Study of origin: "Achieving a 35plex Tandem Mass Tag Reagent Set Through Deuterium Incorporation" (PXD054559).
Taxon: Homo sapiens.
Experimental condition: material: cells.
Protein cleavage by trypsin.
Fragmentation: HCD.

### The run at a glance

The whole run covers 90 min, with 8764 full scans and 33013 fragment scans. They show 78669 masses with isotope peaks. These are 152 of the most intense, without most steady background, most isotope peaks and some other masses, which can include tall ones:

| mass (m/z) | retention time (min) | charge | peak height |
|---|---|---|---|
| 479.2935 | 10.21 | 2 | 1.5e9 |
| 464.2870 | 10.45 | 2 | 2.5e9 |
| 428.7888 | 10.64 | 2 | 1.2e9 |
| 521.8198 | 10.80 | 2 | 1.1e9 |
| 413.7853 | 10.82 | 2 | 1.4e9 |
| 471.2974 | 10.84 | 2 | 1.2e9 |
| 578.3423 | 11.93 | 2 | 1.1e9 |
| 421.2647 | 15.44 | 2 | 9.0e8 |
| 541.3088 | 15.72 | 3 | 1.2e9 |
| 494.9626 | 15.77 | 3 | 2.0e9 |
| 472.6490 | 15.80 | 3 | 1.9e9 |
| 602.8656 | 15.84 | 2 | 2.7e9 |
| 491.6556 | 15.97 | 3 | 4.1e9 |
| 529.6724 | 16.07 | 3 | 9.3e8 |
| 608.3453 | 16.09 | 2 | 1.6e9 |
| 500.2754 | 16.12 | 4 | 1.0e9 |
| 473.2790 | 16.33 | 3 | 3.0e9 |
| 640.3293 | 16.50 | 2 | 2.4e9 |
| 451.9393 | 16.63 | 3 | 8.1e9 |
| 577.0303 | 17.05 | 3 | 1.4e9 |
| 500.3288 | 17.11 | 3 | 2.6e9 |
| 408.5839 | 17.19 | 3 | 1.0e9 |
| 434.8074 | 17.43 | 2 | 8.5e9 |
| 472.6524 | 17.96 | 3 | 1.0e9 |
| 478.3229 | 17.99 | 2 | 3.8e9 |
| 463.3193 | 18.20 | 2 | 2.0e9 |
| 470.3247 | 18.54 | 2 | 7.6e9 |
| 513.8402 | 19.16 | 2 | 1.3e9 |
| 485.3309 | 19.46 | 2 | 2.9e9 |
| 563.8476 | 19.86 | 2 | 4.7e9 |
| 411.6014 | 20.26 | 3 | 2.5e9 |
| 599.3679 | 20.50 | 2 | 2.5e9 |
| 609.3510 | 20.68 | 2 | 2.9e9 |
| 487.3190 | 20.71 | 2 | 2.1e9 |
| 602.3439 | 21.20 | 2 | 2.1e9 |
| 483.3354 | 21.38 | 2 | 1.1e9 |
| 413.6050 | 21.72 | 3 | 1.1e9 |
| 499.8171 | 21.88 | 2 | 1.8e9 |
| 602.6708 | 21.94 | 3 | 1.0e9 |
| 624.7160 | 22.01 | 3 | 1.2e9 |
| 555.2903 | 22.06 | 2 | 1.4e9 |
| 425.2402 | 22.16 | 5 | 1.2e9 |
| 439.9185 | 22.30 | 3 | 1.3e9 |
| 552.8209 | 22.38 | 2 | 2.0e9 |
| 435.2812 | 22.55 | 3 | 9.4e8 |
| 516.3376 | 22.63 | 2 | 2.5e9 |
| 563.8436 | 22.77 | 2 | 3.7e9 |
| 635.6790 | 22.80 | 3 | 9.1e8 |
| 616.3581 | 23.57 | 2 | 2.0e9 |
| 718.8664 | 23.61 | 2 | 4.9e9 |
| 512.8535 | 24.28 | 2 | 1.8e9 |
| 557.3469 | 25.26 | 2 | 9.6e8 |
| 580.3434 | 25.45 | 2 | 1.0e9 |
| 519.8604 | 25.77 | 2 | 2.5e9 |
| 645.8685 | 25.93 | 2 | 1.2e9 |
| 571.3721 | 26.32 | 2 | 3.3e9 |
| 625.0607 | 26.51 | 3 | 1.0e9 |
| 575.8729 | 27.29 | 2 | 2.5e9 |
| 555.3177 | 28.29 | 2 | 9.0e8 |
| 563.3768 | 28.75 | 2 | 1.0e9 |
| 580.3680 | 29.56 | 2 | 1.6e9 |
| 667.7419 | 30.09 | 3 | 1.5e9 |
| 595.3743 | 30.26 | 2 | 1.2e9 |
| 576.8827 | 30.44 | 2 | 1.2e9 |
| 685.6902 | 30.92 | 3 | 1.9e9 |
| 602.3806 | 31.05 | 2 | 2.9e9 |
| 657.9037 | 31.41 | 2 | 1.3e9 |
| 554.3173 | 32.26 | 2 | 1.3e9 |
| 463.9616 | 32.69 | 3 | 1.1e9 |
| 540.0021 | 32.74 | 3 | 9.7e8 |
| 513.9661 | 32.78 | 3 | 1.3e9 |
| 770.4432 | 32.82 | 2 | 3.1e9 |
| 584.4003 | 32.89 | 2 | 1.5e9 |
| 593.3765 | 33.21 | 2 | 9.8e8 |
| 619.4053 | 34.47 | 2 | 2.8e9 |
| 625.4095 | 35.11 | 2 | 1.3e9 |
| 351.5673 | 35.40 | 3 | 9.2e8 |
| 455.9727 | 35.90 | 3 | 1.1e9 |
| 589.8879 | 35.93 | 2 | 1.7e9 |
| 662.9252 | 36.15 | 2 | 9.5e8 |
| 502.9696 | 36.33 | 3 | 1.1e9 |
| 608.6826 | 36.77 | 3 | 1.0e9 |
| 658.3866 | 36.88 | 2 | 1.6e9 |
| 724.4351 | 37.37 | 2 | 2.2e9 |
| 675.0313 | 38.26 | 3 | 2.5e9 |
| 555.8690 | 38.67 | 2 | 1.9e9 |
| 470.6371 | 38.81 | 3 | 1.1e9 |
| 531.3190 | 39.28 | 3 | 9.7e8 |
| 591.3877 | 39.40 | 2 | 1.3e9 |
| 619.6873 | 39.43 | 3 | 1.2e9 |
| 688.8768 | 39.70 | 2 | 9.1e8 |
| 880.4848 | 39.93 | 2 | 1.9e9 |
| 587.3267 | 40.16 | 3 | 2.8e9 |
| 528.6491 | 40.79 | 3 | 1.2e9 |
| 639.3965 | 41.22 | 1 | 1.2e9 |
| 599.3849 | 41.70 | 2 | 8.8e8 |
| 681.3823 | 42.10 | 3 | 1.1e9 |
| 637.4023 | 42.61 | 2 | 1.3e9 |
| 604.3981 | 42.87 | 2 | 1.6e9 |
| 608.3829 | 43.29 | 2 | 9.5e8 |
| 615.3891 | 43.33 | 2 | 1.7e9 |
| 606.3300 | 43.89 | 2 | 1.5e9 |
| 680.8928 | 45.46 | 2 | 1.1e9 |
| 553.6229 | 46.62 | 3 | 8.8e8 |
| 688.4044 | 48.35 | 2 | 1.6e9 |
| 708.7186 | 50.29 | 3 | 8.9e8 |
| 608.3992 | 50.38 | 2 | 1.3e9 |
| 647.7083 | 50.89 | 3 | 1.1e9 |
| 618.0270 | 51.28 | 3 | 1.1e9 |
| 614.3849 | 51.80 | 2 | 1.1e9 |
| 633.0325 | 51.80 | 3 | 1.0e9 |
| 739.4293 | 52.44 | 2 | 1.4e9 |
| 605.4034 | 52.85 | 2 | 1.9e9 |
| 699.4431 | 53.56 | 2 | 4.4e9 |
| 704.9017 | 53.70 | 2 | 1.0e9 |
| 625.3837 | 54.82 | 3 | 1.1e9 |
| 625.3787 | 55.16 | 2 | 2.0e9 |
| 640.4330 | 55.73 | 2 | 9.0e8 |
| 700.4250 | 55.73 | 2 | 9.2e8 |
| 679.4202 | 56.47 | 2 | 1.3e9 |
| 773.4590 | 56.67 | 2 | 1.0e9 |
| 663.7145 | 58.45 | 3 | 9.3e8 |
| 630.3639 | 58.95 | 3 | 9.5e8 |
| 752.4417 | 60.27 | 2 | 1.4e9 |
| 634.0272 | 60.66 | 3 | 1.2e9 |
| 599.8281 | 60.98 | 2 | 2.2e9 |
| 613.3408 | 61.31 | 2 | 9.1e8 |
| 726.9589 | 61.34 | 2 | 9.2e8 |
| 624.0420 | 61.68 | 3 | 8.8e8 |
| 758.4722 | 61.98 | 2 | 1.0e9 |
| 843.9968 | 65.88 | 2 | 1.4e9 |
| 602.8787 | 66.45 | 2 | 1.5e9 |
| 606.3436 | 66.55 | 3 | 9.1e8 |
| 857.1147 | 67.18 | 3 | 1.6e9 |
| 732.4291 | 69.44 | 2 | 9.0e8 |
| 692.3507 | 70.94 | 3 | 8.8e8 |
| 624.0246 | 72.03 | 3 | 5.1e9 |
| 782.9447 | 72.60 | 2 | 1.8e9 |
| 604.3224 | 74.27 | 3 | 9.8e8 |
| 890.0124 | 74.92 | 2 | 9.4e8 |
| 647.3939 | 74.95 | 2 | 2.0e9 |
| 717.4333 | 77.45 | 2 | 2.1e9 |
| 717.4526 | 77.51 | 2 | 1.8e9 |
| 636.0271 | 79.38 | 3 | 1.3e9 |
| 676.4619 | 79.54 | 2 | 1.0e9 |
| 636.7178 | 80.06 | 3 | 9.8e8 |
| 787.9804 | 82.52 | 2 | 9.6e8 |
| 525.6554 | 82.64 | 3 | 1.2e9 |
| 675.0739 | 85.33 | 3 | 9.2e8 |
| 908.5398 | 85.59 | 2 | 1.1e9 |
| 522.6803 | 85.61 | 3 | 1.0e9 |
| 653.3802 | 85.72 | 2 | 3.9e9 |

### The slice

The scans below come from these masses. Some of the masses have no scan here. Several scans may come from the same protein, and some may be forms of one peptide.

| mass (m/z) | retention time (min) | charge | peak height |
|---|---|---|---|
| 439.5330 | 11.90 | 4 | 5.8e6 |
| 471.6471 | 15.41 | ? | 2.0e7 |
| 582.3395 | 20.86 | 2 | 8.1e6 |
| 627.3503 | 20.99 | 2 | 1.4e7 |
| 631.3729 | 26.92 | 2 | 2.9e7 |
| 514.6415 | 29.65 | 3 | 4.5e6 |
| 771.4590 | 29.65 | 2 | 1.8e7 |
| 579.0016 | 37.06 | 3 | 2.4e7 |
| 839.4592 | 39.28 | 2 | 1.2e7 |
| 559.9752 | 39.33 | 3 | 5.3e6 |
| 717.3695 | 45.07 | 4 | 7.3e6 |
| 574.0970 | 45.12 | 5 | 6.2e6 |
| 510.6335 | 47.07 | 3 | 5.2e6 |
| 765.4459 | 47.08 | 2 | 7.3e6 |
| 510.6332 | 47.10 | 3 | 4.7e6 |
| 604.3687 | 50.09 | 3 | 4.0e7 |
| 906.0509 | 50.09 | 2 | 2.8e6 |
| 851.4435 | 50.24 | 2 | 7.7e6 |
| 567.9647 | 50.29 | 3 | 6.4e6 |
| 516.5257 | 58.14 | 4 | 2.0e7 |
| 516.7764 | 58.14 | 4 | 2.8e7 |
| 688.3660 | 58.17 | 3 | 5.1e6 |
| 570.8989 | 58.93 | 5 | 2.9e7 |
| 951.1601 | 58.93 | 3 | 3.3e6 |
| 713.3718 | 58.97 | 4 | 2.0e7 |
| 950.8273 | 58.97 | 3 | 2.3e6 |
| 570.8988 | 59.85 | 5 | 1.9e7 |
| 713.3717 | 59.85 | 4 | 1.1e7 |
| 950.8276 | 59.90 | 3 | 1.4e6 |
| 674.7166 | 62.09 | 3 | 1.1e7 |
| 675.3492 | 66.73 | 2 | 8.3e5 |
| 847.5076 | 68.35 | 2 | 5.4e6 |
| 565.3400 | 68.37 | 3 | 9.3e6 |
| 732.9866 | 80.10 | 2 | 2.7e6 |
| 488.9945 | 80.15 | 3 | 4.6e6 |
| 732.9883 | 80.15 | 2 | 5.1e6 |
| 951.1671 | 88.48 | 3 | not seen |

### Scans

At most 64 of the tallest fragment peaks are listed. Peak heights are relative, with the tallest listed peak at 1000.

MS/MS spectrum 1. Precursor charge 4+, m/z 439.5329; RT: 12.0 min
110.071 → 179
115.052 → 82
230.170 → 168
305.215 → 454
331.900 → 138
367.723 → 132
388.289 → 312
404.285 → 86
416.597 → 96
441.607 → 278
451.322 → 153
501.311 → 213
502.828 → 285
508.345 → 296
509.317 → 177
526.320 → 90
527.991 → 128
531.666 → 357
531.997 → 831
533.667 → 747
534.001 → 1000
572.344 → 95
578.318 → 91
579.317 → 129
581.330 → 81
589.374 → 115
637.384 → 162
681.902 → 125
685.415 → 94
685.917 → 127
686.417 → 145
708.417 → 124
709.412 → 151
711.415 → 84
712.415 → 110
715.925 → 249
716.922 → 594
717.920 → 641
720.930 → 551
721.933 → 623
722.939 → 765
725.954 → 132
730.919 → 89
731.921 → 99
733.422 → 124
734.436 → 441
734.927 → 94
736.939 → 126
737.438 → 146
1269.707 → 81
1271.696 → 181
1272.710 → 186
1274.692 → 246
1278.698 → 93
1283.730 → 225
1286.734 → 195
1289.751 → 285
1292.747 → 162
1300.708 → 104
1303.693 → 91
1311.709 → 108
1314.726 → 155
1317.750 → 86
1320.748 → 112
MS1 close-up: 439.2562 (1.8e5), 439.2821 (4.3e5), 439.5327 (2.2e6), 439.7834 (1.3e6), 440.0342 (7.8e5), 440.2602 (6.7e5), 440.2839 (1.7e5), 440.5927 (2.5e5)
Hits:
1) [TMTpro]-RGAK[TMTpro]PEGK[TMTpro] | 90%
From: Condensin complex subunit 1 (NCAPD2, Q15021)
Peak identities:
305.215 → cleaved tag
734.436 → y(4)
508.345 → y(2)
502.828 → b(4)-NH3++
501.311 → b(2)-NH3
637.384 → y(3)
451.322 → y(1)
367.723 → y(4)++
589.374 → b(3)
416.597 → b(6)+++
572.344 → b(3)-NH3

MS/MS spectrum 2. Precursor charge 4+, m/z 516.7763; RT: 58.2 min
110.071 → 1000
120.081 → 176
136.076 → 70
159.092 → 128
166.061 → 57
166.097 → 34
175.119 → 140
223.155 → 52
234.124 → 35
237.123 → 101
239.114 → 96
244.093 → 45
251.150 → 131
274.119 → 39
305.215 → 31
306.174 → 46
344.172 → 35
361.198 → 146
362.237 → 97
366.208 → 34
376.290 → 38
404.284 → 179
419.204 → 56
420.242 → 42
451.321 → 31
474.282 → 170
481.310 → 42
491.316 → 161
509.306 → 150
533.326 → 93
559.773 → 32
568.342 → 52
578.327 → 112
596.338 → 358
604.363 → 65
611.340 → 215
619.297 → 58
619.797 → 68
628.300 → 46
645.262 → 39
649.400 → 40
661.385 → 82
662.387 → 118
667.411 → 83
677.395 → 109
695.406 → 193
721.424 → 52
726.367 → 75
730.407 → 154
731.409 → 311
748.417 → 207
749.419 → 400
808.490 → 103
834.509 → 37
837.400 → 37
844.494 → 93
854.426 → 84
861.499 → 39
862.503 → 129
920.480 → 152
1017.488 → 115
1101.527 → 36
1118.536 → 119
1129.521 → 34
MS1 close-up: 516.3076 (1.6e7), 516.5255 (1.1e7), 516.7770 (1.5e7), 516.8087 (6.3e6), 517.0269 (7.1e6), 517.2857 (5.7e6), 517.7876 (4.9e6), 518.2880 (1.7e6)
Hits:
1) [TMTpro]-GFSVLHTYQDHLWR picked at isotope +1 | 99%
From: Eukaryotic translation initiation factor 2D (EIF2D, P41214)
Peak identities:
110.071 → imm H
596.338 → b(3)
611.340 → y(4)
695.406 → b(4)
120.081 → imm F
474.282 → y(3)
509.306 → b(2)
361.198 → y(2)
175.119 → y(1)
251.150 → LH internal
159.092 → imm W
1118.536 → y(8)
1017.488 → y(7)
578.327 → b(3)-H2O
677.395 → b(4)-H2O
808.490 → b(5)
362.237 → b(1)
239.114 → HT internal
854.426 → y(6)
667.411 → a(4)
726.367 → y(5)
136.076 → imm Y
619.797 → y(9)-H2O++ 13C
619.297 → y(9)-H2O++
419.204 → y(9)+++
568.342 → a(3)
223.155 → LH-CO internal
628.300 → y(9)++
306.174 → y(4)++
244.093 → QD internal
481.310 → a(2)
837.400 → y(6)-NH3
344.172 → y(2)-NH3
559.773 → y(8)++
305.215 → cleaved tag

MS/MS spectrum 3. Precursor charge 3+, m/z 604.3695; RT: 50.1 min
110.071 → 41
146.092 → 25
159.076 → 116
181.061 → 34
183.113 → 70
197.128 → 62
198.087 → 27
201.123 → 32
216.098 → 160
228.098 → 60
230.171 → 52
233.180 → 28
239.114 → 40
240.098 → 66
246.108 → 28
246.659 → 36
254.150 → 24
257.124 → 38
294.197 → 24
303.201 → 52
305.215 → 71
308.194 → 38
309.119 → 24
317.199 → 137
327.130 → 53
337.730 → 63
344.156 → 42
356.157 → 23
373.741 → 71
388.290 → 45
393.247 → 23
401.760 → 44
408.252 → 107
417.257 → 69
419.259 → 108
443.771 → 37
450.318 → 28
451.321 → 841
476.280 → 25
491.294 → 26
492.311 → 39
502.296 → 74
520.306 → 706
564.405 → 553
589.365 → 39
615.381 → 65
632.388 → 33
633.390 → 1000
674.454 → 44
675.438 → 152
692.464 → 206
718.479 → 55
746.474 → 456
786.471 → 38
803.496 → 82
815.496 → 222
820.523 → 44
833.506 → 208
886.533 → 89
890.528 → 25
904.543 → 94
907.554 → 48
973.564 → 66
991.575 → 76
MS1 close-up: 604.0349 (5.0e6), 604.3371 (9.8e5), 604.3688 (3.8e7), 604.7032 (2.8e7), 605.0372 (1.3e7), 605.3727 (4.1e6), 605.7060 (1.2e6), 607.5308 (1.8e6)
Hits:
1) [TMTpro]-NTLISASQQLK[TMTpro] | 99%
From: Inhibitor of nuclear factor kappa-B kinase subunit alpha (CHUK, O15111)
Peak identities:
633.390 → b(3)
451.321 → y(1)
520.306 → b(2)
564.405 → y(2)
746.474 → b(4)
815.496 → b(5)-H2O
833.506 → b(5)
692.464 → y(3)
216.098 → SQ internal
675.438 → y(3)-NH3
159.076 → SA internal
419.259 → b(1)
904.543 → b(6)
886.533 → b(6)-H2O
803.496 → y(4)-NH3
991.575 → b(7)
502.296 → b(2)-H2O
305.215 → cleaved tag
183.113 → IS-H2O internal
973.564 → b(7)-H2O
615.381 → b(3)-H2O
228.098 → SAS-H2O internal
718.479 → a(4)
907.554 → y(5)
674.454 → y(3)-H2O
820.523 → y(4)
344.156 → SQQ internal
492.311 → a(2)
257.124 → QQ internal
201.123 → IS internal
246.108 → SAS internal
198.087 → SQ-H2O internal
890.528 → y(5)-NH3

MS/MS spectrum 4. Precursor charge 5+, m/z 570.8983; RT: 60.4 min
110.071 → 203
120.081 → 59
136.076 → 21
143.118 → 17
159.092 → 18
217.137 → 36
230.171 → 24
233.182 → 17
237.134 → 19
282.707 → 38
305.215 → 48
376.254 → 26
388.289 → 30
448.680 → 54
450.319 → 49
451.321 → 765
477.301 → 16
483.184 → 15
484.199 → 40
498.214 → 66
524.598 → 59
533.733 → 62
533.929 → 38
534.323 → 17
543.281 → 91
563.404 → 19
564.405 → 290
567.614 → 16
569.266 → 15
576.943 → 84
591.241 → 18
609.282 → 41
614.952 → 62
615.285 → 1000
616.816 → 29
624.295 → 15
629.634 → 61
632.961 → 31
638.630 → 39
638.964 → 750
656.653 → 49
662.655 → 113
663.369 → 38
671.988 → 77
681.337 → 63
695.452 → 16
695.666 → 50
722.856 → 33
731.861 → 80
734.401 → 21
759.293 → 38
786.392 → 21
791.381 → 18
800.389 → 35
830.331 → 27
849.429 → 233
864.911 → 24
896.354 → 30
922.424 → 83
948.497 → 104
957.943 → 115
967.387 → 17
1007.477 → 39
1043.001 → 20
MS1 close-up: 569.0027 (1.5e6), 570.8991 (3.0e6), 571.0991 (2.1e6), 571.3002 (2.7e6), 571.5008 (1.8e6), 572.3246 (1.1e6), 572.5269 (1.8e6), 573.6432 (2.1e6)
Hits:
1) [TMTpro]-ATGEADVHFETHEDAVAAMLK[TMTpro] | 99%
From: G-rich sequence factor 1 (GRSF1, Q12849)
Peak identities:
615.285 → b(14)+++
451.321 → y(1)
638.964 → b(15)+++
564.405 → y(2)
849.429 → b(6)
110.071 → imm H
957.943 → b(15)++
948.497 → b(7)
543.281 → b(8)++
576.943 → b(13)+++
922.424 → b(14)++
731.861 → b(11)++
671.988 → b(16)+++
681.337 → b(10)++
120.081 → imm F
695.666 → b(17)+++
305.215 → cleaved tag
1007.477 → b(16)++
663.369 → b(4)
533.929 → b(12)+++
282.707 → y(2)++
800.389 → b(12)++
722.856 → b(11)-H2O++
616.816 → b(9)++
376.254 → b(1)
864.911 → b(13)++
734.401 → b(5)
1043.001 → b(17)++
237.134 → VH internal
791.381 → b(12)-H2O++
534.323 → b(3)
695.452 → y(3)
477.301 → b(2)
483.184 → THED internal

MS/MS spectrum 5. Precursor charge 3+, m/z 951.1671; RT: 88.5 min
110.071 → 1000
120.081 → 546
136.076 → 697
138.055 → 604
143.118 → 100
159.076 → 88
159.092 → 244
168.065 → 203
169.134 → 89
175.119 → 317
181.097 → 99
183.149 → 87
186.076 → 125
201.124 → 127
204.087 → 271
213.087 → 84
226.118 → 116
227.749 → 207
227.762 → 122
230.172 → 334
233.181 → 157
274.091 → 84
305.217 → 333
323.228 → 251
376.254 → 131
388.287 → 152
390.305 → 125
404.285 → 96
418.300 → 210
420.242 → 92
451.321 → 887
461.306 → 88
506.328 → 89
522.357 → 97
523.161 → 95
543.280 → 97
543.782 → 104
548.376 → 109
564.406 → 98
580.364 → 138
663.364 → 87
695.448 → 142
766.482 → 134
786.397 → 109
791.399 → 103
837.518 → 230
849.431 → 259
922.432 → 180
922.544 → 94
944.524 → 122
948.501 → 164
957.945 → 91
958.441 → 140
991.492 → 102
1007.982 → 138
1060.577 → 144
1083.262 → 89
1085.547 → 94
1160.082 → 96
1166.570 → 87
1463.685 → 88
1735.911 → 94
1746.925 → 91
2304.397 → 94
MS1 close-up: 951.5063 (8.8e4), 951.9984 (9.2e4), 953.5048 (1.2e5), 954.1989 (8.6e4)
Hits:
1) [TMTpro]-ATGEADVHFETHEDAVAAMLK[TMTpro] picked at isotope +1 | 90%
From: G-rich sequence factor 1 (GRSF1, Q12849)
Peak identities:
110.071 → imm H
451.321 → y(1)
120.081 → imm F
305.217 → cleaved tag
849.431 → b(6)
837.518 → y(5)
922.432 → b(14)++
948.501 → b(7)
695.448 → y(3)
958.441 → b(15)++ 13C
766.482 → y(4)
376.254 → b(1)
543.782 → b(8)++ 13C
791.399 → b(12)-H2O++
564.406 → y(2)
543.280 → b(8)++
1085.547 → b(8)
957.945 → b(15)++
506.328 → a(3)
663.364 → b(4)

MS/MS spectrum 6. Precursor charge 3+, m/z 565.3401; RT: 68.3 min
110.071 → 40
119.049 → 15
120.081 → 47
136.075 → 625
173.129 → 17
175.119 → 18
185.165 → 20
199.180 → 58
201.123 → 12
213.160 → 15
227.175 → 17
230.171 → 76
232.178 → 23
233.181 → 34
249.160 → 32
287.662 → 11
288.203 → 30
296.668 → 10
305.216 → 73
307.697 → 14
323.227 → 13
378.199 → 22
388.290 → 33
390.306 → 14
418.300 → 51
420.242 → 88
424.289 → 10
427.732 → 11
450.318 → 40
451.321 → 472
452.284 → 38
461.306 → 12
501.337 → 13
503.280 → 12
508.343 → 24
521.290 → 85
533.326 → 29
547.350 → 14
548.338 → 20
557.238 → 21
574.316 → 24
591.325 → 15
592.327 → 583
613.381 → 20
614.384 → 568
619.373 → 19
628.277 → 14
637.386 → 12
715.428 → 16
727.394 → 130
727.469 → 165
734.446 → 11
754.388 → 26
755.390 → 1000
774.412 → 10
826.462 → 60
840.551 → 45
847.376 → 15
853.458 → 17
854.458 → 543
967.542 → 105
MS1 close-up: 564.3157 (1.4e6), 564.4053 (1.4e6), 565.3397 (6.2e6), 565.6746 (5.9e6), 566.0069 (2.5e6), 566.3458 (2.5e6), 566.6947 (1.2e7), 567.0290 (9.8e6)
Hits:
1) [TMTpro]-DTAYVLLYK[TMTpro] | 99%
From: Ubiquitin carboxyl-terminal hydrolase 38 (USP38, Q8NB14)
Peak identities:
755.390 → b(4)
136.075 → imm Y
592.327 → b(3)
614.384 → y(2)
854.458 → b(5)
451.321 → y(1)
727.469 → y(3)
727.394 → a(4)
967.542 → b(6)
420.242 → b(1)
521.290 → b(2)
305.216 → cleaved tag
826.462 → a(5)
199.180 → LL-CO internal
840.551 → y(4)
574.316 → b(3)-H2O
185.165 → VL-CO internal
227.175 → LL internal
213.160 → VL internal
307.697 → y(2)++
503.280 → b(2)-H2O

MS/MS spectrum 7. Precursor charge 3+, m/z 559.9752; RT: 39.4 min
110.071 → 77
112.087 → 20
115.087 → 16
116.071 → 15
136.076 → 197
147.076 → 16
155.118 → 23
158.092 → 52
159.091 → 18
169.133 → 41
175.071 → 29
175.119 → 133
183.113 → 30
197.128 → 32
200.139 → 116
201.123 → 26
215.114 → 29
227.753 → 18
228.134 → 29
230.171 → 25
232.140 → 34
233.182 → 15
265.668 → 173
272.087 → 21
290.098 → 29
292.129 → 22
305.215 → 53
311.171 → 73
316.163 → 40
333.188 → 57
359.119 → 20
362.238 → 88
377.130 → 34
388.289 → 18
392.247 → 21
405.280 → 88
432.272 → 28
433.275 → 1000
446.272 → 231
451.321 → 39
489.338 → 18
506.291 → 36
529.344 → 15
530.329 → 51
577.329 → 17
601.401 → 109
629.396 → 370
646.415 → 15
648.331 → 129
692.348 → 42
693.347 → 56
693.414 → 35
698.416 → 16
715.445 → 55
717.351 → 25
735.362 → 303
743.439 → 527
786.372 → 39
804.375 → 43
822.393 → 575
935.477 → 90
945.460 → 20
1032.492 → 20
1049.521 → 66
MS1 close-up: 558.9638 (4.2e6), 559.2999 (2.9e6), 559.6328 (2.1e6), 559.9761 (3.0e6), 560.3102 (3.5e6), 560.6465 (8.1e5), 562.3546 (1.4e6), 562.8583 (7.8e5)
Hits:
1) [TMTpro]-GAPVNISSSDLTGR | 99%
From: Casein kinase I isoform delta (CSNK1D, P48730)
Peak identities:
433.275 → b(2)
822.393 → y(8)
743.439 → b(5)
629.396 → b(4)
735.362 → y(7)
446.272 → y(4)
175.119 → y(1)
648.331 → y(6)
200.139 → NI-CO internal
601.401 → a(4)
935.477 → y(9)
362.238 → b(1)
405.280 → a(2)
311.171 → PVN internal
1049.521 → y(10)
333.188 → y(3)
715.445 → a(5)
305.215 → cleaved tag
158.092 → y(1)-NH3
530.329 → b(3)
804.375 → y(8)-H2O
169.133 → PV-CO internal
316.163 → y(3)-NH3
377.130 → SSSD internal
232.140 → y(2)
197.128 → PV internal
183.113 → IS-H2O internal
290.098 → SSD internal
215.114 → y(2)-NH3
175.071 → SS internal
228.134 → NI internal
201.123 → IS internal
717.351 → y(7)-H2O
272.087 → SSD-H2O internal
1032.492 → y(10)-NH3
112.087 → imm R-NH3
147.076 → SS-CO internal

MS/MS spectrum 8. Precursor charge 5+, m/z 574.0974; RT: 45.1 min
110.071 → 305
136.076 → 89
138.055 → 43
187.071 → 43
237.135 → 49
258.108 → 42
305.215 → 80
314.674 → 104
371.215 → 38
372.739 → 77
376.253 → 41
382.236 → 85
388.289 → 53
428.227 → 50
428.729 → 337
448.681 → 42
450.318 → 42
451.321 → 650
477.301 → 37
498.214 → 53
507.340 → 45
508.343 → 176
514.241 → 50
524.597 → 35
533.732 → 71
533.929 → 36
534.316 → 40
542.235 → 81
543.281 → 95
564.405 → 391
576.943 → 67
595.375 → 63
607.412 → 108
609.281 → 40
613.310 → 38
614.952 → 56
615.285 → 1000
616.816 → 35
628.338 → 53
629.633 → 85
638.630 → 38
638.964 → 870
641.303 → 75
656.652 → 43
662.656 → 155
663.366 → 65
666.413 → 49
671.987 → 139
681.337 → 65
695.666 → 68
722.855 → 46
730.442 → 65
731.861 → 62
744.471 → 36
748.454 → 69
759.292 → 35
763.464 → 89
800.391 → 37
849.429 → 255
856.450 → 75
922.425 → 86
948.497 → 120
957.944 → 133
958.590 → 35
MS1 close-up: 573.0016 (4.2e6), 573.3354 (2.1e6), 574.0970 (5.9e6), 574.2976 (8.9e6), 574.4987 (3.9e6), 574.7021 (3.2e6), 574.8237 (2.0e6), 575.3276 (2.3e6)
Relative to scan 4, this peptide measures about 16.00 Da heavier. The peaks in common include scan 4's b(14)++, b(14)+++, b(15)++, b(15)+++, b(16)+++, b(17)+++, y(1) and y(2).
Hits:
1) [TMTpro]-ATGEADVHFETHEDAVAAM[Oxidation]LK[TMTpro] | 99%
From: G-rich sequence factor 1 (GRSF1, Q12849)
Peak identities:
615.285 → b(14)+++
638.964 → b(15)+++
451.321 → y(1)
564.405 → y(2)
110.071 → imm H
849.429 → b(6)
671.987 → b(16)+++
957.944 → b(15)++
948.497 → b(7)
543.281 → b(8)++
922.425 → b(14)++
305.215 → cleaved tag
695.666 → b(17)+++
576.943 → b(13)+++
663.366 → b(4)
681.337 → b(10)++
731.861 → b(11)++
237.135 → VH internal
722.855 → b(11)-H2O++
187.071 → GE internal
258.108 → GEA internal
376.253 → b(1)
534.316 → b(3)
800.391 → b(12)++
477.301 → b(2)
533.929 → b(12)+++
616.816 → b(9)++

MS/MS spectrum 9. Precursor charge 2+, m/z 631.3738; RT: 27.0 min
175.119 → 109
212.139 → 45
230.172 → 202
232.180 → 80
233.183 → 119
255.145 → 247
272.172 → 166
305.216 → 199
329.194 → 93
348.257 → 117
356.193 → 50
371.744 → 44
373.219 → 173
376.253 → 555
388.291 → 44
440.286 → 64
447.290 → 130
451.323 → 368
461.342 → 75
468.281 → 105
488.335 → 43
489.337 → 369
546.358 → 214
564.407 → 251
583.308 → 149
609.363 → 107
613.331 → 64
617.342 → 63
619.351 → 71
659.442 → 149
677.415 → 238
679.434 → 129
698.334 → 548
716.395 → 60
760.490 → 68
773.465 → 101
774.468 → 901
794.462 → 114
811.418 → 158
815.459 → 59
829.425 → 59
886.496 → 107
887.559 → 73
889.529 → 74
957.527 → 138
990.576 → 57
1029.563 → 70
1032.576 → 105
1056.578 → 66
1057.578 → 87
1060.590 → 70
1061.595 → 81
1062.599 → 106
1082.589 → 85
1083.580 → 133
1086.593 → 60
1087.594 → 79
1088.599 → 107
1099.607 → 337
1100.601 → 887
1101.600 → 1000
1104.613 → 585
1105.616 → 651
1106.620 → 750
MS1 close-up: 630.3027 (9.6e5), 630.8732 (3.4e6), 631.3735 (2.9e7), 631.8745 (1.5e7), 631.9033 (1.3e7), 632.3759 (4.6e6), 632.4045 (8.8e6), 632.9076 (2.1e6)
Hits:
1) [TMTpro]-AAVLTETPR | 99%
From: Ubiquitin carboxyl-terminal hydrolase 38 (USP38, Q8NB14)
Peak identities:
376.253 → b(1)
255.145 → y(2)-NH3
546.358 → b(3)
305.216 → cleaved tag
373.219 → y(3)
272.172 → y(2)
659.442 → b(4)
447.290 → b(2)
348.257 → a(1)
175.119 → y(1)
886.496 → y(8)
889.529 → b(6)
760.490 → b(5)
716.395 → y(6)
815.459 → y(7)
990.576 → b(7)
356.193 → y(3)-NH3

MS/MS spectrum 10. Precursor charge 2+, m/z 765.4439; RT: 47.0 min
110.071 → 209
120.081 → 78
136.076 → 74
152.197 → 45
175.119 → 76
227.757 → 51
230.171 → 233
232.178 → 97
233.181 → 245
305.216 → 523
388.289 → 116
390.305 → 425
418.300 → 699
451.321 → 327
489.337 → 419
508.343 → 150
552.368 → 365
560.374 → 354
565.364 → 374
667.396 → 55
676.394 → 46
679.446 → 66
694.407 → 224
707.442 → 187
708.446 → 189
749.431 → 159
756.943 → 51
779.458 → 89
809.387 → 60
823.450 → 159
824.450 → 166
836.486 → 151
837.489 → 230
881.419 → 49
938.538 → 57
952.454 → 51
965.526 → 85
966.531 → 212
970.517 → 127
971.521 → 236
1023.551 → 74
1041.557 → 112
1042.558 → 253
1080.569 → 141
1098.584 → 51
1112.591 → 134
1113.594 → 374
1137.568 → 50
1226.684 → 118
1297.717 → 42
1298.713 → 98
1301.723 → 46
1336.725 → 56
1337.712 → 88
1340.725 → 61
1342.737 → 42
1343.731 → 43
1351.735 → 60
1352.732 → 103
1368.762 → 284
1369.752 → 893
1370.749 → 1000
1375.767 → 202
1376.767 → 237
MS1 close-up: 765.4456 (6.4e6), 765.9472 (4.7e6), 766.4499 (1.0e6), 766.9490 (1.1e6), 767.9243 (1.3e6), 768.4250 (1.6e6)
Hits:
1) [TMTpro]-IAAFEEGGK[TMTpro] | 99%
From: 1-phosphatidylinositol 4,5-bisphosphate phosphodiesterase beta-3 (PLCB3, Q01970)
Peak identities:
418.300 → b(1)
305.216 → cleaved tag
390.305 → a(1)
489.337 → b(2)
565.364 → y(3)
560.374 → b(3)
451.321 → y(1)
694.407 → y(4)
707.442 → b(4)
824.450 → y(5) 13C
823.450 → y(5)
836.486 → b(5)
508.343 → y(2)
1112.591 → y(8)
970.517 → y(6)
1041.557 → y(7)
965.526 → b(6)
120.081 → imm F
1023.551 → y(7)-H2O
679.446 → a(4)
676.394 → y(4)-H2O

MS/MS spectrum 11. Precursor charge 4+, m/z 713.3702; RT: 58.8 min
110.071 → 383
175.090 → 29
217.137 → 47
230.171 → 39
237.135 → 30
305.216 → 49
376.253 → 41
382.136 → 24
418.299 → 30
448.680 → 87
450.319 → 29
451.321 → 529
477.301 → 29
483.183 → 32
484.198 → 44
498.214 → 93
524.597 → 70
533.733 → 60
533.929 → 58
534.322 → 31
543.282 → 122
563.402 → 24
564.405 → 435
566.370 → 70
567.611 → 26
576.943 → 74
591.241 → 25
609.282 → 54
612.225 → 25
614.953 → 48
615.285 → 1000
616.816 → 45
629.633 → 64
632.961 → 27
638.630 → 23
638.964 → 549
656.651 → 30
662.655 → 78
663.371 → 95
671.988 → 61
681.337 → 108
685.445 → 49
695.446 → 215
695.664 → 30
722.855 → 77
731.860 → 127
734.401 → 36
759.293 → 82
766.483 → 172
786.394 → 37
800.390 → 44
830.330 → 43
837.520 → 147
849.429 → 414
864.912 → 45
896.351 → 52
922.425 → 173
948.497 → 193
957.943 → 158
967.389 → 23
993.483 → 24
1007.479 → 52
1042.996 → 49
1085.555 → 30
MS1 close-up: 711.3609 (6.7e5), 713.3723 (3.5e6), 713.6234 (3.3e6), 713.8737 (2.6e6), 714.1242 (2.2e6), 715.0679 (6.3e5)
The same neutral mass as scan 4, at another charge, but 2 min earlier. The peaks in common include scan 4's b(15)+++, b(16)++, b(16)+++, b(17)++, b(17)+++, y(1), y(2) and y(3).
Hits:
1) [TMTpro]-ATGEADVHFETHEDAVAAMLK[TMTpro] | 99%
From: G-rich sequence factor 1 (GRSF1, Q12849)
Peak identities:
615.285 → b(14)+++
638.964 → b(15)+++
451.321 → y(1)
564.405 → y(2)
849.429 → b(6)
110.071 → imm H
695.446 → y(3)
948.497 → b(7)
922.425 → b(14)++
766.483 → y(4)
957.943 → b(15)++
837.520 → y(5)
731.860 → b(11)++
543.282 → b(8)++
681.337 → b(10)++
722.855 → b(11)-H2O++
576.943 → b(13)+++
671.988 → b(16)+++
533.929 → b(12)+++
1007.479 → b(16)++
1042.996 → b(17)++
305.216 → cleaved tag
616.816 → b(9)++
864.912 → b(13)++
800.390 → b(12)++
376.253 → b(1)
734.401 → b(5)
483.183 → THED internal
534.322 → b(3)
695.664 → b(17)+++
237.135 → VH internal
1085.555 → b(8)
477.301 → b(2)
382.136 → HED internal

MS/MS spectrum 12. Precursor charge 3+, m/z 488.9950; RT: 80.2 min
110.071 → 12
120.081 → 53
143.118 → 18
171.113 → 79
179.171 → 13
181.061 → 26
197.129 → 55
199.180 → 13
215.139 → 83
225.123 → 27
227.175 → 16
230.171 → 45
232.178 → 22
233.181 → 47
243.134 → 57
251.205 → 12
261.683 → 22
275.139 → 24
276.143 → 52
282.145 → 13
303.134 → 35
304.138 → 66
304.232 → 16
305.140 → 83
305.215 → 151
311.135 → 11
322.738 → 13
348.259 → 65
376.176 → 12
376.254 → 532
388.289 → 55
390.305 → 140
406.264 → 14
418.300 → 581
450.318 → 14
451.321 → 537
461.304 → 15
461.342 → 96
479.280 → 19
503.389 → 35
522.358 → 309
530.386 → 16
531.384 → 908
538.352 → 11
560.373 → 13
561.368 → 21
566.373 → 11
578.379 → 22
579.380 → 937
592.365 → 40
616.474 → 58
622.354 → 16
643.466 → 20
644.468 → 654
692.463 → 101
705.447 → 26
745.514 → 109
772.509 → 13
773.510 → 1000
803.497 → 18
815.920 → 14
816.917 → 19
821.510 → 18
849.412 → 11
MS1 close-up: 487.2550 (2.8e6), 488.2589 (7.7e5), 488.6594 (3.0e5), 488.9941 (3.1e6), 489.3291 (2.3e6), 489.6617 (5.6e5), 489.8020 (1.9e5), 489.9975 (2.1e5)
Hits:
1) [TMTpro]-ILLEIGAK[TMTpro] | 99%
From: 1-phosphatidylinositol 4,5-bisphosphate phosphodiesterase beta-3 (PLCB3, Q01970)
Peak identities:
773.510 → b(4)
579.380 → y(3)
531.384 → b(2)
644.468 → b(3)
418.300 → b(1)
451.321 → y(1)
522.358 → y(2)
305.215 → cleaved tag
390.305 → a(1)
745.514 → a(4)
692.463 → y(4)
215.139 → LE-CO internal
171.113 → IG internal
616.474 → a(3)
243.134 → LE internal
503.389 → a(2)
225.123 → LE-H2O internal
261.683 → y(2)++
561.368 → y(3)-H2O
803.497 → y(5)-H2O
143.118 → IG-CO internal
821.510 → y(5)
227.175 → LL internal
199.180 → LL-CO internal

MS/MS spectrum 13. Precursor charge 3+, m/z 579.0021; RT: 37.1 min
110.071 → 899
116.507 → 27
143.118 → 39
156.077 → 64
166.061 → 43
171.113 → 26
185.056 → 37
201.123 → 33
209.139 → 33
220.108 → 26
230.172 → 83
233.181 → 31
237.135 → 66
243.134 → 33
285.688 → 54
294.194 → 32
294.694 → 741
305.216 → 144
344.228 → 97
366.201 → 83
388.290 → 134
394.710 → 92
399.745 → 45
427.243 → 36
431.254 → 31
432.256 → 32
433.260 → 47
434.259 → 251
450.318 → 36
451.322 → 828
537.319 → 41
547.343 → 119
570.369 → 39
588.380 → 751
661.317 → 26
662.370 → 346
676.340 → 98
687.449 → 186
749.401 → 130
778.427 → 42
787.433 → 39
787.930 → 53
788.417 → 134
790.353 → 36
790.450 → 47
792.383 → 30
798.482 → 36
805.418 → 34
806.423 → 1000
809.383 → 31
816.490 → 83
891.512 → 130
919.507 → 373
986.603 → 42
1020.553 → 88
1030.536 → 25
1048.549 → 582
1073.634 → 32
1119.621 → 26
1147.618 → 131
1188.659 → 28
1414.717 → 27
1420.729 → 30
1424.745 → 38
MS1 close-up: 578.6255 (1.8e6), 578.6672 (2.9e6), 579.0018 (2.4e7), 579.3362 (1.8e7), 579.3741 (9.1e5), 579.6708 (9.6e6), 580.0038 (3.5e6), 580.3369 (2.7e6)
Hits:
1) [TMTpro]-ELDSGLEVHK[TMTpro] | 99%
From: BTB/POZ domain-containing protein KCTD3 (KCTD3, Q9Y597)
Peak identities:
806.423 → b(5)
110.071 → imm H
451.322 → y(1)
588.380 → y(2)
294.694 → y(2)++
1048.549 → b(7)
919.507 → b(6)
662.370 → b(3)
434.259 → b(1)
687.449 → y(3)
305.216 → cleaved tag
788.417 → b(5)-H2O
1147.618 → b(8)
891.512 → a(6)
749.401 → b(4)
547.343 → b(2)
344.228 → y(3)++
1020.553 → a(7)
816.490 → y(4)
237.135 → VH internal
399.745 → y(4)-H2O++
986.603 → y(6)
778.427 → a(5)
537.319 → y(7)++
143.118 → GL-CO internal
570.369 → y(2)-H2O
798.482 → y(4)-H2O
243.134 → LE internal
209.139 → VH-CO internal
1073.634 → y(7)
1188.659 → y(8)
1119.621 → a(8)
171.113 → GL internal
1030.536 → b(7)-H2O

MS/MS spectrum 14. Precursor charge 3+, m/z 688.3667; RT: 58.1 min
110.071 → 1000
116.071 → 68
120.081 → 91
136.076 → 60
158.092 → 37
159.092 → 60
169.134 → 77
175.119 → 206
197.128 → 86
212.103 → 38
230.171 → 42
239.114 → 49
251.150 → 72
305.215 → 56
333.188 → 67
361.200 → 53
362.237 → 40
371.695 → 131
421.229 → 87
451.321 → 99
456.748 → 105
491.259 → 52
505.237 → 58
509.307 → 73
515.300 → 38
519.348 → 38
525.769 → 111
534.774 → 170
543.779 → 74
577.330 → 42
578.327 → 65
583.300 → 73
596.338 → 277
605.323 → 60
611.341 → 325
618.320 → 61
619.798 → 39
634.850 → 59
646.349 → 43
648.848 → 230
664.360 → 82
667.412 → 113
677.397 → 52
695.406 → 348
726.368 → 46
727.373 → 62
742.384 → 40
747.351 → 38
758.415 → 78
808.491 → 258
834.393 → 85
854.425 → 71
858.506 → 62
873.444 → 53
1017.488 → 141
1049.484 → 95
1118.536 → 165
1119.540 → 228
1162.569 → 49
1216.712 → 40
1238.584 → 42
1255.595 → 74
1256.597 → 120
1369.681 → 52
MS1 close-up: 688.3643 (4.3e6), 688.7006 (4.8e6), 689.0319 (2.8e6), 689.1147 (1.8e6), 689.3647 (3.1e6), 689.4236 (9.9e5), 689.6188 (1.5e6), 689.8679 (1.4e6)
Hits:
1) [TMTpro]-GFSVLHTYQDHLWR | 99%
From: Eukaryotic translation initiation factor 2D (EIF2D, P41214)
Peak identities:
110.071 → imm H
695.406 → b(4)
611.341 → y(4)
596.338 → b(3)
808.491 → b(5)
1119.540 → y(8) 13C
175.119 → y(1)
1118.536 → y(8)
1017.488 → y(7)
667.412 → a(4)
120.081 → imm F
1255.595 → y(9)
509.307 → b(2)
251.150 → LH internal
854.425 → y(6)
578.327 → b(3)-H2O
136.076 → imm Y
159.092 → imm W
305.215 → cleaved tag
361.200 → y(2)
677.397 → b(4)-H2O
239.114 → HT internal
726.368 → y(5)
1238.584 → y(9)-NH3
362.237 → b(1)
158.092 → y(1)-NH3

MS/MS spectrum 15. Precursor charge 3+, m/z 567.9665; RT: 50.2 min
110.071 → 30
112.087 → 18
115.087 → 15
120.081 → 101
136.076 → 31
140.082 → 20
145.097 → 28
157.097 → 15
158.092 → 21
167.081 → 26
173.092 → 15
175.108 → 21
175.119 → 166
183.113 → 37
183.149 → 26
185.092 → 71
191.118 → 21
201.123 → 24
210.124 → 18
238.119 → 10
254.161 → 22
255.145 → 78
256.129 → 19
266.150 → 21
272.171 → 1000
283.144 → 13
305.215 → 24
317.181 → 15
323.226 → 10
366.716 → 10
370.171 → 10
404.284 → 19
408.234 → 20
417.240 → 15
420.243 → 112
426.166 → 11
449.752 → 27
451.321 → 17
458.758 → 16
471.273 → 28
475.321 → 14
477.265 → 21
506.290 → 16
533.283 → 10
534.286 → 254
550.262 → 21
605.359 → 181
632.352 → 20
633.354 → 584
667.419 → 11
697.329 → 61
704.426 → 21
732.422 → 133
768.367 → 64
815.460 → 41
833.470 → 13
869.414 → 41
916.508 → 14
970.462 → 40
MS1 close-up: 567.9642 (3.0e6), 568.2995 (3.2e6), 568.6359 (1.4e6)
Hits:
1) [TMTpro]-N[Deamidated]GGVVTTAFYDPR | 99%
From: Large ribosomal subunit protein uL15m (MRPL15, Q9P015)
Peak identities:
272.171 → y(2)
633.354 → b(4)
534.286 → b(3)
605.359 → a(4)
175.119 → y(1)
732.422 → b(5)
420.243 → b(1)
120.081 → imm F
255.145 → y(2)-NH3
768.367 → y(6)
697.329 → y(5)
815.460 → b(6)-H2O
869.414 → y(7)
970.462 → y(8)
183.113 → VT-H2O internal
136.076 → imm Y
145.097 → TA-CO internal
305.215 → cleaved tag
201.123 → VT internal
254.161 → y(2)-H2O
704.426 → a(5)
550.262 → y(4)
477.265 → b(2)
158.092 → y(1)-NH3
112.087 → imm R-NH3
506.290 → a(3)
173.092 → TA internal
157.097 → GV internal
916.508 → b(7)-H2O
833.470 → b(6)
426.166 → FYD internal
370.171 → y(3)-NH3

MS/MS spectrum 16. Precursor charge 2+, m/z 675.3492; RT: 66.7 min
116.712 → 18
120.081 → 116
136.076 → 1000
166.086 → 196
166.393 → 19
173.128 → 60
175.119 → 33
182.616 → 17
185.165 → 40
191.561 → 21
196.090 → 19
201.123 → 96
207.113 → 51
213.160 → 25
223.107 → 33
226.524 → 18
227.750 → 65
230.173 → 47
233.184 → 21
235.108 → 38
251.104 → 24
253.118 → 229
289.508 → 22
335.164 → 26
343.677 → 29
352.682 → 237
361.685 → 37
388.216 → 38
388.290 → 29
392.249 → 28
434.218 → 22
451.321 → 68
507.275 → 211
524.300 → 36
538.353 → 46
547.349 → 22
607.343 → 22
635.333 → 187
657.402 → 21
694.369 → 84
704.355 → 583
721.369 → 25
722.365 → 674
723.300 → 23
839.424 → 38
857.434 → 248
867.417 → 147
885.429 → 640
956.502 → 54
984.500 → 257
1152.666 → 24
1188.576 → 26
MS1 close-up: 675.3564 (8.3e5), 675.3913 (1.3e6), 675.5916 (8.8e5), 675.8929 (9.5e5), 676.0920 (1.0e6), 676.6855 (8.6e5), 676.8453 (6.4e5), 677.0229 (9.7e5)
Hits:
1) [TMTpro]-SDQSYVISF | 99%
From: Long-chain-fatty-acid--CoA ligase 4 (ACSL4, O60488)
Peak identities:
136.076 → imm Y
722.365 → b(4)
885.429 → b(5)
704.355 → b(4)-H2O
984.500 → b(6)
857.434 → a(5)
253.118 → y(2)
507.275 → b(2)
166.086 → y(1)
635.333 → b(3)
867.417 → b(5)-H2O
120.081 → imm F
201.123 → IS internal
694.369 → a(4)
173.128 → IS-CO internal
956.502 → a(6)
185.165 → VI-CO internal
235.108 → y(2)-H2O
223.107 → SY-CO internal
392.249 → b(1)
213.160 → VI internal
251.104 → SY internal
607.343 → a(3)

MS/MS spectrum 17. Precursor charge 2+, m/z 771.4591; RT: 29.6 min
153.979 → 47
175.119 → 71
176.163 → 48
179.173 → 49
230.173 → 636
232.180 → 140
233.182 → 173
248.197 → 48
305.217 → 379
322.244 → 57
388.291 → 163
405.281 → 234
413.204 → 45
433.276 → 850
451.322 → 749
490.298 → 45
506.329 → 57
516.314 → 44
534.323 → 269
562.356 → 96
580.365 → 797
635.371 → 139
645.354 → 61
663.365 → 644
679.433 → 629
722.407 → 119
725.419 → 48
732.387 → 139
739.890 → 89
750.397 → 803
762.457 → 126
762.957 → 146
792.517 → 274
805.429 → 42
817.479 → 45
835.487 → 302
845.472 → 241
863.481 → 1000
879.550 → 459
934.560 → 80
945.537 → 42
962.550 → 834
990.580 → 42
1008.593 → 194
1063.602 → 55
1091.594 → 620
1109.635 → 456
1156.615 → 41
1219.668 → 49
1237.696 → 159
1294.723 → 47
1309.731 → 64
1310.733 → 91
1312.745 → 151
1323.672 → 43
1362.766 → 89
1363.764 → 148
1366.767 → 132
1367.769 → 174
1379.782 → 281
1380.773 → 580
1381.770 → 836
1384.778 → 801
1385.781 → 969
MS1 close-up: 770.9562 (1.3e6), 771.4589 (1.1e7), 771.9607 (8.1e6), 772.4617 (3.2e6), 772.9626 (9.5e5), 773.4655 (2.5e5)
Hits:
1) [TMTpro]-QTESLVEK[TMTpro] | 99%
From: Condensin complex subunit 1 (NCAPD2, Q15021)
Peak identities:
863.481 → b(5)
433.276 → b(1)
962.550 → b(6)
750.397 → b(4)
580.365 → y(2)
451.322 → y(1)
663.365 → b(3)
679.433 → y(3)
1091.594 → b(7)
879.550 → y(5)
1109.635 → y(7)
305.217 → cleaved tag
835.487 → a(5)
792.517 → y(4)
534.323 → b(2)
845.472 → b(5)-H2O
405.281 → a(1)
1008.593 → y(6)
762.957 → prec-H2O++ 13C
732.387 → b(4)-H2O
635.371 → a(3)
762.457 → prec-H2O++
722.407 → a(4)
562.356 → y(2)-H2O
934.560 → a(6)
645.354 → b(3)-H2O
506.329 → a(2)
1063.602 → a(7)
516.314 → b(2)-H2O
990.580 → y(6)-H2O

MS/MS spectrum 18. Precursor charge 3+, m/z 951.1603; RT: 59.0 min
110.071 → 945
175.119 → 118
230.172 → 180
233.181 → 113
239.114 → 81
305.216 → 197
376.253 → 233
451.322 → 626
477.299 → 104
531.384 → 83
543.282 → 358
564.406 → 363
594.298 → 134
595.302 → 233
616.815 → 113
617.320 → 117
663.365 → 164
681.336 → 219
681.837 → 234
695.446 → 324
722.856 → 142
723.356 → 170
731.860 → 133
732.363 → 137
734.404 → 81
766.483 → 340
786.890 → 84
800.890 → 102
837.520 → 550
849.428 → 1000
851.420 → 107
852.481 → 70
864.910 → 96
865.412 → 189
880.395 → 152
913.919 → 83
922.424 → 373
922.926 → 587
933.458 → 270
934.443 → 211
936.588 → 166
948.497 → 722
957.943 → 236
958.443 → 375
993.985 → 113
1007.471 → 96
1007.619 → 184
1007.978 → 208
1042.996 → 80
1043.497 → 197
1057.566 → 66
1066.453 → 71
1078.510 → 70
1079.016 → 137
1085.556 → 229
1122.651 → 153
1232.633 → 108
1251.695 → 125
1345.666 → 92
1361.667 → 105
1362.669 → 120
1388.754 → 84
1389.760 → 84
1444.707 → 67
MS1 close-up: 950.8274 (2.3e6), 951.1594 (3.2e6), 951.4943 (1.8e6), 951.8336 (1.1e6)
Hits:
1) [TMTpro]-ATGEADVHFETHEDAVAAMLK[TMTpro] picked at isotope +1 | 99%
From: G-rich sequence factor 1 (GRSF1, Q12849)
Peak identities:
849.428 → b(6)
110.071 → imm H
948.497 → b(7)
451.322 → y(1)
922.926 → b(14)++ 13C
837.520 → y(5)
958.443 → b(15)++ 13C
922.424 → b(14)++
564.406 → y(2)
543.282 → b(8)++
766.483 → y(4)
695.446 → y(3)
957.943 → b(15)++
681.837 → b(10)++ 13C
376.253 → b(1)
1085.556 → b(8)
681.336 → b(10)++
1007.978 → b(16)++ 13C
1043.497 → b(17)++ 13C
305.216 → cleaved tag
865.412 → b(13)++ 13C
1007.619 → y(7)
723.356 → b(11)-H2O++ 13C
936.588 → y(6)
663.365 → b(4)
1122.651 → y(8)
722.856 → b(11)-H2O++
732.363 → b(11)++ 13C
1079.016 → b(18)++ 13C
731.860 → b(11)++
1251.695 → y(9)
1362.669 → b(10) 13C
617.320 → b(9)++ 13C
616.815 → b(9)++
1232.633 → b(9)
1361.667 → b(10)
477.299 → b(2)
864.910 → b(13)++
1007.471 → b(16)++
1388.754 → y(10)
1389.760 → y(10) 13C
239.114 → TH internal
734.404 → b(5)
1042.996 → b(17)++
1078.510 → b(18)++
1444.707 → b(11)-H2O
1057.566 → a(8)

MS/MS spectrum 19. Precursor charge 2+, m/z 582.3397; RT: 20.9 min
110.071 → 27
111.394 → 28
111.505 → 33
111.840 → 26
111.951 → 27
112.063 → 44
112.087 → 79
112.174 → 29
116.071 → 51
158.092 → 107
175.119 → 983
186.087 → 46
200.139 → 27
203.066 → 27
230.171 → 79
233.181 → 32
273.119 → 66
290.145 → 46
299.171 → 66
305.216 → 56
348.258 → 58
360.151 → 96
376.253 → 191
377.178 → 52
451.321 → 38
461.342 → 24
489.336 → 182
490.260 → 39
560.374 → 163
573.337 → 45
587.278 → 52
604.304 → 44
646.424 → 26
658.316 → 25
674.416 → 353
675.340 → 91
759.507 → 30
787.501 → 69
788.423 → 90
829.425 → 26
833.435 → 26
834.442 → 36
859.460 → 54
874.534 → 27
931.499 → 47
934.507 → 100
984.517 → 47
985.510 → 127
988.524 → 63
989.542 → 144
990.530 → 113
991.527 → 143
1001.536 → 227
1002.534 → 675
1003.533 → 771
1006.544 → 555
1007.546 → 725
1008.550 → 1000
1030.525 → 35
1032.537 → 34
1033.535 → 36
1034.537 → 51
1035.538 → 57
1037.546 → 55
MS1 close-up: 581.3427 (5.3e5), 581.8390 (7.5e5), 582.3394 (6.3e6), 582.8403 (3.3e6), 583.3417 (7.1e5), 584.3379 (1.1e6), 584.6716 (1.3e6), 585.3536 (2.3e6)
Hits:
1) [TMTpro]-AIANISDR | 99%
From: Condensin complex subunit 1 (NCAPD2, Q15021)
Peak identities:
175.119 → y(1)
674.416 → b(4)
376.253 → b(1)
489.336 → b(2)
560.374 → b(3)
158.092 → y(1)-NH3
360.151 → y(3)-NH3
675.340 → y(6)
788.423 → y(7)
112.087 → imm R-NH3
787.501 → b(5)
273.119 → y(2)-NH3
299.171 → IAN internal
348.258 → a(1)
305.216 → cleaved tag
587.278 → y(5)-NH3
377.178 → y(3)
290.145 → y(2)
573.337 → prec-H2O++
604.304 → y(5)
490.260 → y(4)
759.507 → a(5)
874.534 → b(6)
646.424 → a(4)
658.316 → y(6)-NH3
461.342 → a(2)

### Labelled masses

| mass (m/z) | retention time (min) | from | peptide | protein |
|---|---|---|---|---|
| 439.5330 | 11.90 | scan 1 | [TMTpro]-RGAK[TMTpro]PEGK[TMTpro] | NCAPD2 |
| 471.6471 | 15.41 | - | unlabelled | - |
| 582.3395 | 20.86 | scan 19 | [TMTpro]-AIANISDR | NCAPD2 |
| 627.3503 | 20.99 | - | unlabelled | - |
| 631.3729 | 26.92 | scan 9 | [TMTpro]-AAVLTETPR | USP38 |
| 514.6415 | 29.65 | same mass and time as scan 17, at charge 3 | [TMTpro]-QTESLVEK[TMTpro] | NCAPD2 |
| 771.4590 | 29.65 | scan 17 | [TMTpro]-QTESLVEK[TMTpro] | NCAPD2 |
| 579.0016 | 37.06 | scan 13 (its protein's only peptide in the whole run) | [TMTpro]-ELDSGLEVHK[TMTpro] | KCTD3 (rests on one peptide) |
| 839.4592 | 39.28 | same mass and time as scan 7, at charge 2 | [TMTpro]-GAPVNISSSDLTGR | CSNK1D |
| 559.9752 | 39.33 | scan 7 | [TMTpro]-GAPVNISSSDLTGR | CSNK1D |
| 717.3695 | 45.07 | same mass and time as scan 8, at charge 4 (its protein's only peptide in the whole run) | [TMTpro]-ATGEADVHFETHEDAVAAM[Oxidation]LK[TMTpro] | GRSF1 (rests on one peptide) |
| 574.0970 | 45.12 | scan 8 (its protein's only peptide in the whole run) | [TMTpro]-ATGEADVHFETHEDAVAAM[Oxidation]LK[TMTpro] | GRSF1 (rests on one peptide) |
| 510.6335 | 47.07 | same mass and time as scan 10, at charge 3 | [TMTpro]-IAAFEEGGK[TMTpro] | PLCB3 |
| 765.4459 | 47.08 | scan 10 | [TMTpro]-IAAFEEGGK[TMTpro] | PLCB3 |
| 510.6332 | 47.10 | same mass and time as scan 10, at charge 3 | [TMTpro]-IAAFEEGGK[TMTpro] | PLCB3 |
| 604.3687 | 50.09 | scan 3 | [TMTpro]-NTLISASQQLK[TMTpro] | CHUK |
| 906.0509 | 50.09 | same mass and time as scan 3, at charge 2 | [TMTpro]-NTLISASQQLK[TMTpro] | CHUK |
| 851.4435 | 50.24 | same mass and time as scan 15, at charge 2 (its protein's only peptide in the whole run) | [TMTpro]-N[Deamidated]GGVVTTAFYDPR | MRPL15 (rests on one peptide) |
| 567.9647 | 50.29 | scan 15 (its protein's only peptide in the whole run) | [TMTpro]-N[Deamidated]GGVVTTAFYDPR | MRPL15 (rests on one peptide) |
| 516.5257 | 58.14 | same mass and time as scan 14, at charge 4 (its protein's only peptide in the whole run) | [TMTpro]-GFSVLHTYQDHLWR | EIF2D (rests on one peptide) |
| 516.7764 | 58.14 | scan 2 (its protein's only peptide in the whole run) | [TMTpro]-GFSVLHTYQDHLWR picked at isotope +1 | EIF2D (rests on one peptide) |
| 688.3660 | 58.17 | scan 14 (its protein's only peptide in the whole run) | [TMTpro]-GFSVLHTYQDHLWR | EIF2D (rests on one peptide) |
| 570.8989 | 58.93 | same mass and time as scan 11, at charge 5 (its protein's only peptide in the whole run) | [TMTpro]-ATGEADVHFETHEDAVAAMLK[TMTpro] | GRSF1 (rests on one peptide) |
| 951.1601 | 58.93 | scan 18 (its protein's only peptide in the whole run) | [TMTpro]-ATGEADVHFETHEDAVAAMLK[TMTpro] picked at isotope +1 | GRSF1 (rests on one peptide) |
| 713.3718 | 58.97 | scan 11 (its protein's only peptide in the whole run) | [TMTpro]-ATGEADVHFETHEDAVAAMLK[TMTpro] | GRSF1 (rests on one peptide) |
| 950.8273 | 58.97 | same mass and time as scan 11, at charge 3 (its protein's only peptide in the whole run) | [TMTpro]-ATGEADVHFETHEDAVAAMLK[TMTpro] | GRSF1 (rests on one peptide) |
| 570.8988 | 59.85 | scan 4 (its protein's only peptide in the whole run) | [TMTpro]-ATGEADVHFETHEDAVAAMLK[TMTpro] | GRSF1 (rests on one peptide) |
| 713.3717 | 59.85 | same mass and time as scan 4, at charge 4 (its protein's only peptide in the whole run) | [TMTpro]-ATGEADVHFETHEDAVAAMLK[TMTpro] | GRSF1 (rests on one peptide) |
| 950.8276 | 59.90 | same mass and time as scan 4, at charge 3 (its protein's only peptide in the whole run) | [TMTpro]-ATGEADVHFETHEDAVAAMLK[TMTpro] | GRSF1 (rests on one peptide) |
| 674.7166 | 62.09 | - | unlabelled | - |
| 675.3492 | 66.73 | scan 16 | [TMTpro]-SDQSYVISF | ACSL4 |
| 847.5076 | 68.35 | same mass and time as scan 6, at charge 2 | [TMTpro]-DTAYVLLYK[TMTpro] | USP38 |
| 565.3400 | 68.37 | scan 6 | [TMTpro]-DTAYVLLYK[TMTpro] | USP38 |
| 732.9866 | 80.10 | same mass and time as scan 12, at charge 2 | [TMTpro]-ILLEIGAK[TMTpro] | PLCB3 |
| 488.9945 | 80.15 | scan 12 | [TMTpro]-ILLEIGAK[TMTpro] | PLCB3 |
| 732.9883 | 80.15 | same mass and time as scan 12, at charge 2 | [TMTpro]-ILLEIGAK[TMTpro] | PLCB3 |
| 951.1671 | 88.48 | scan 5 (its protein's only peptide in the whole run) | [TMTpro]-ATGEADVHFETHEDAVAAMLK[TMTpro] picked at isotope +1 | GRSF1 (rests on one peptide) |

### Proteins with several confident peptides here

- Scans 1, 17 and 19: 3 peptides of Condensin complex subunit 1 (NCAPD2, Q15021). These scans cover residues 818-825, 1202-1209 and 1272-1279 of its 1401 residues.
- Scans 6 and 9: 2 peptides of Ubiquitin carboxyl-terminal hydrolase 38 (USP38, Q8NB14). These scans cover residues 569-577 and 939-947 of its 1042 residues.
- Scans 10 and 12: 2 peptides of 1-phosphatidylinositol 4,5-bisphosphate phosphodiesterase beta-3 (PLCB3, Q01970). These scans cover residues 229-236 and 796-804 of its 1234 residues.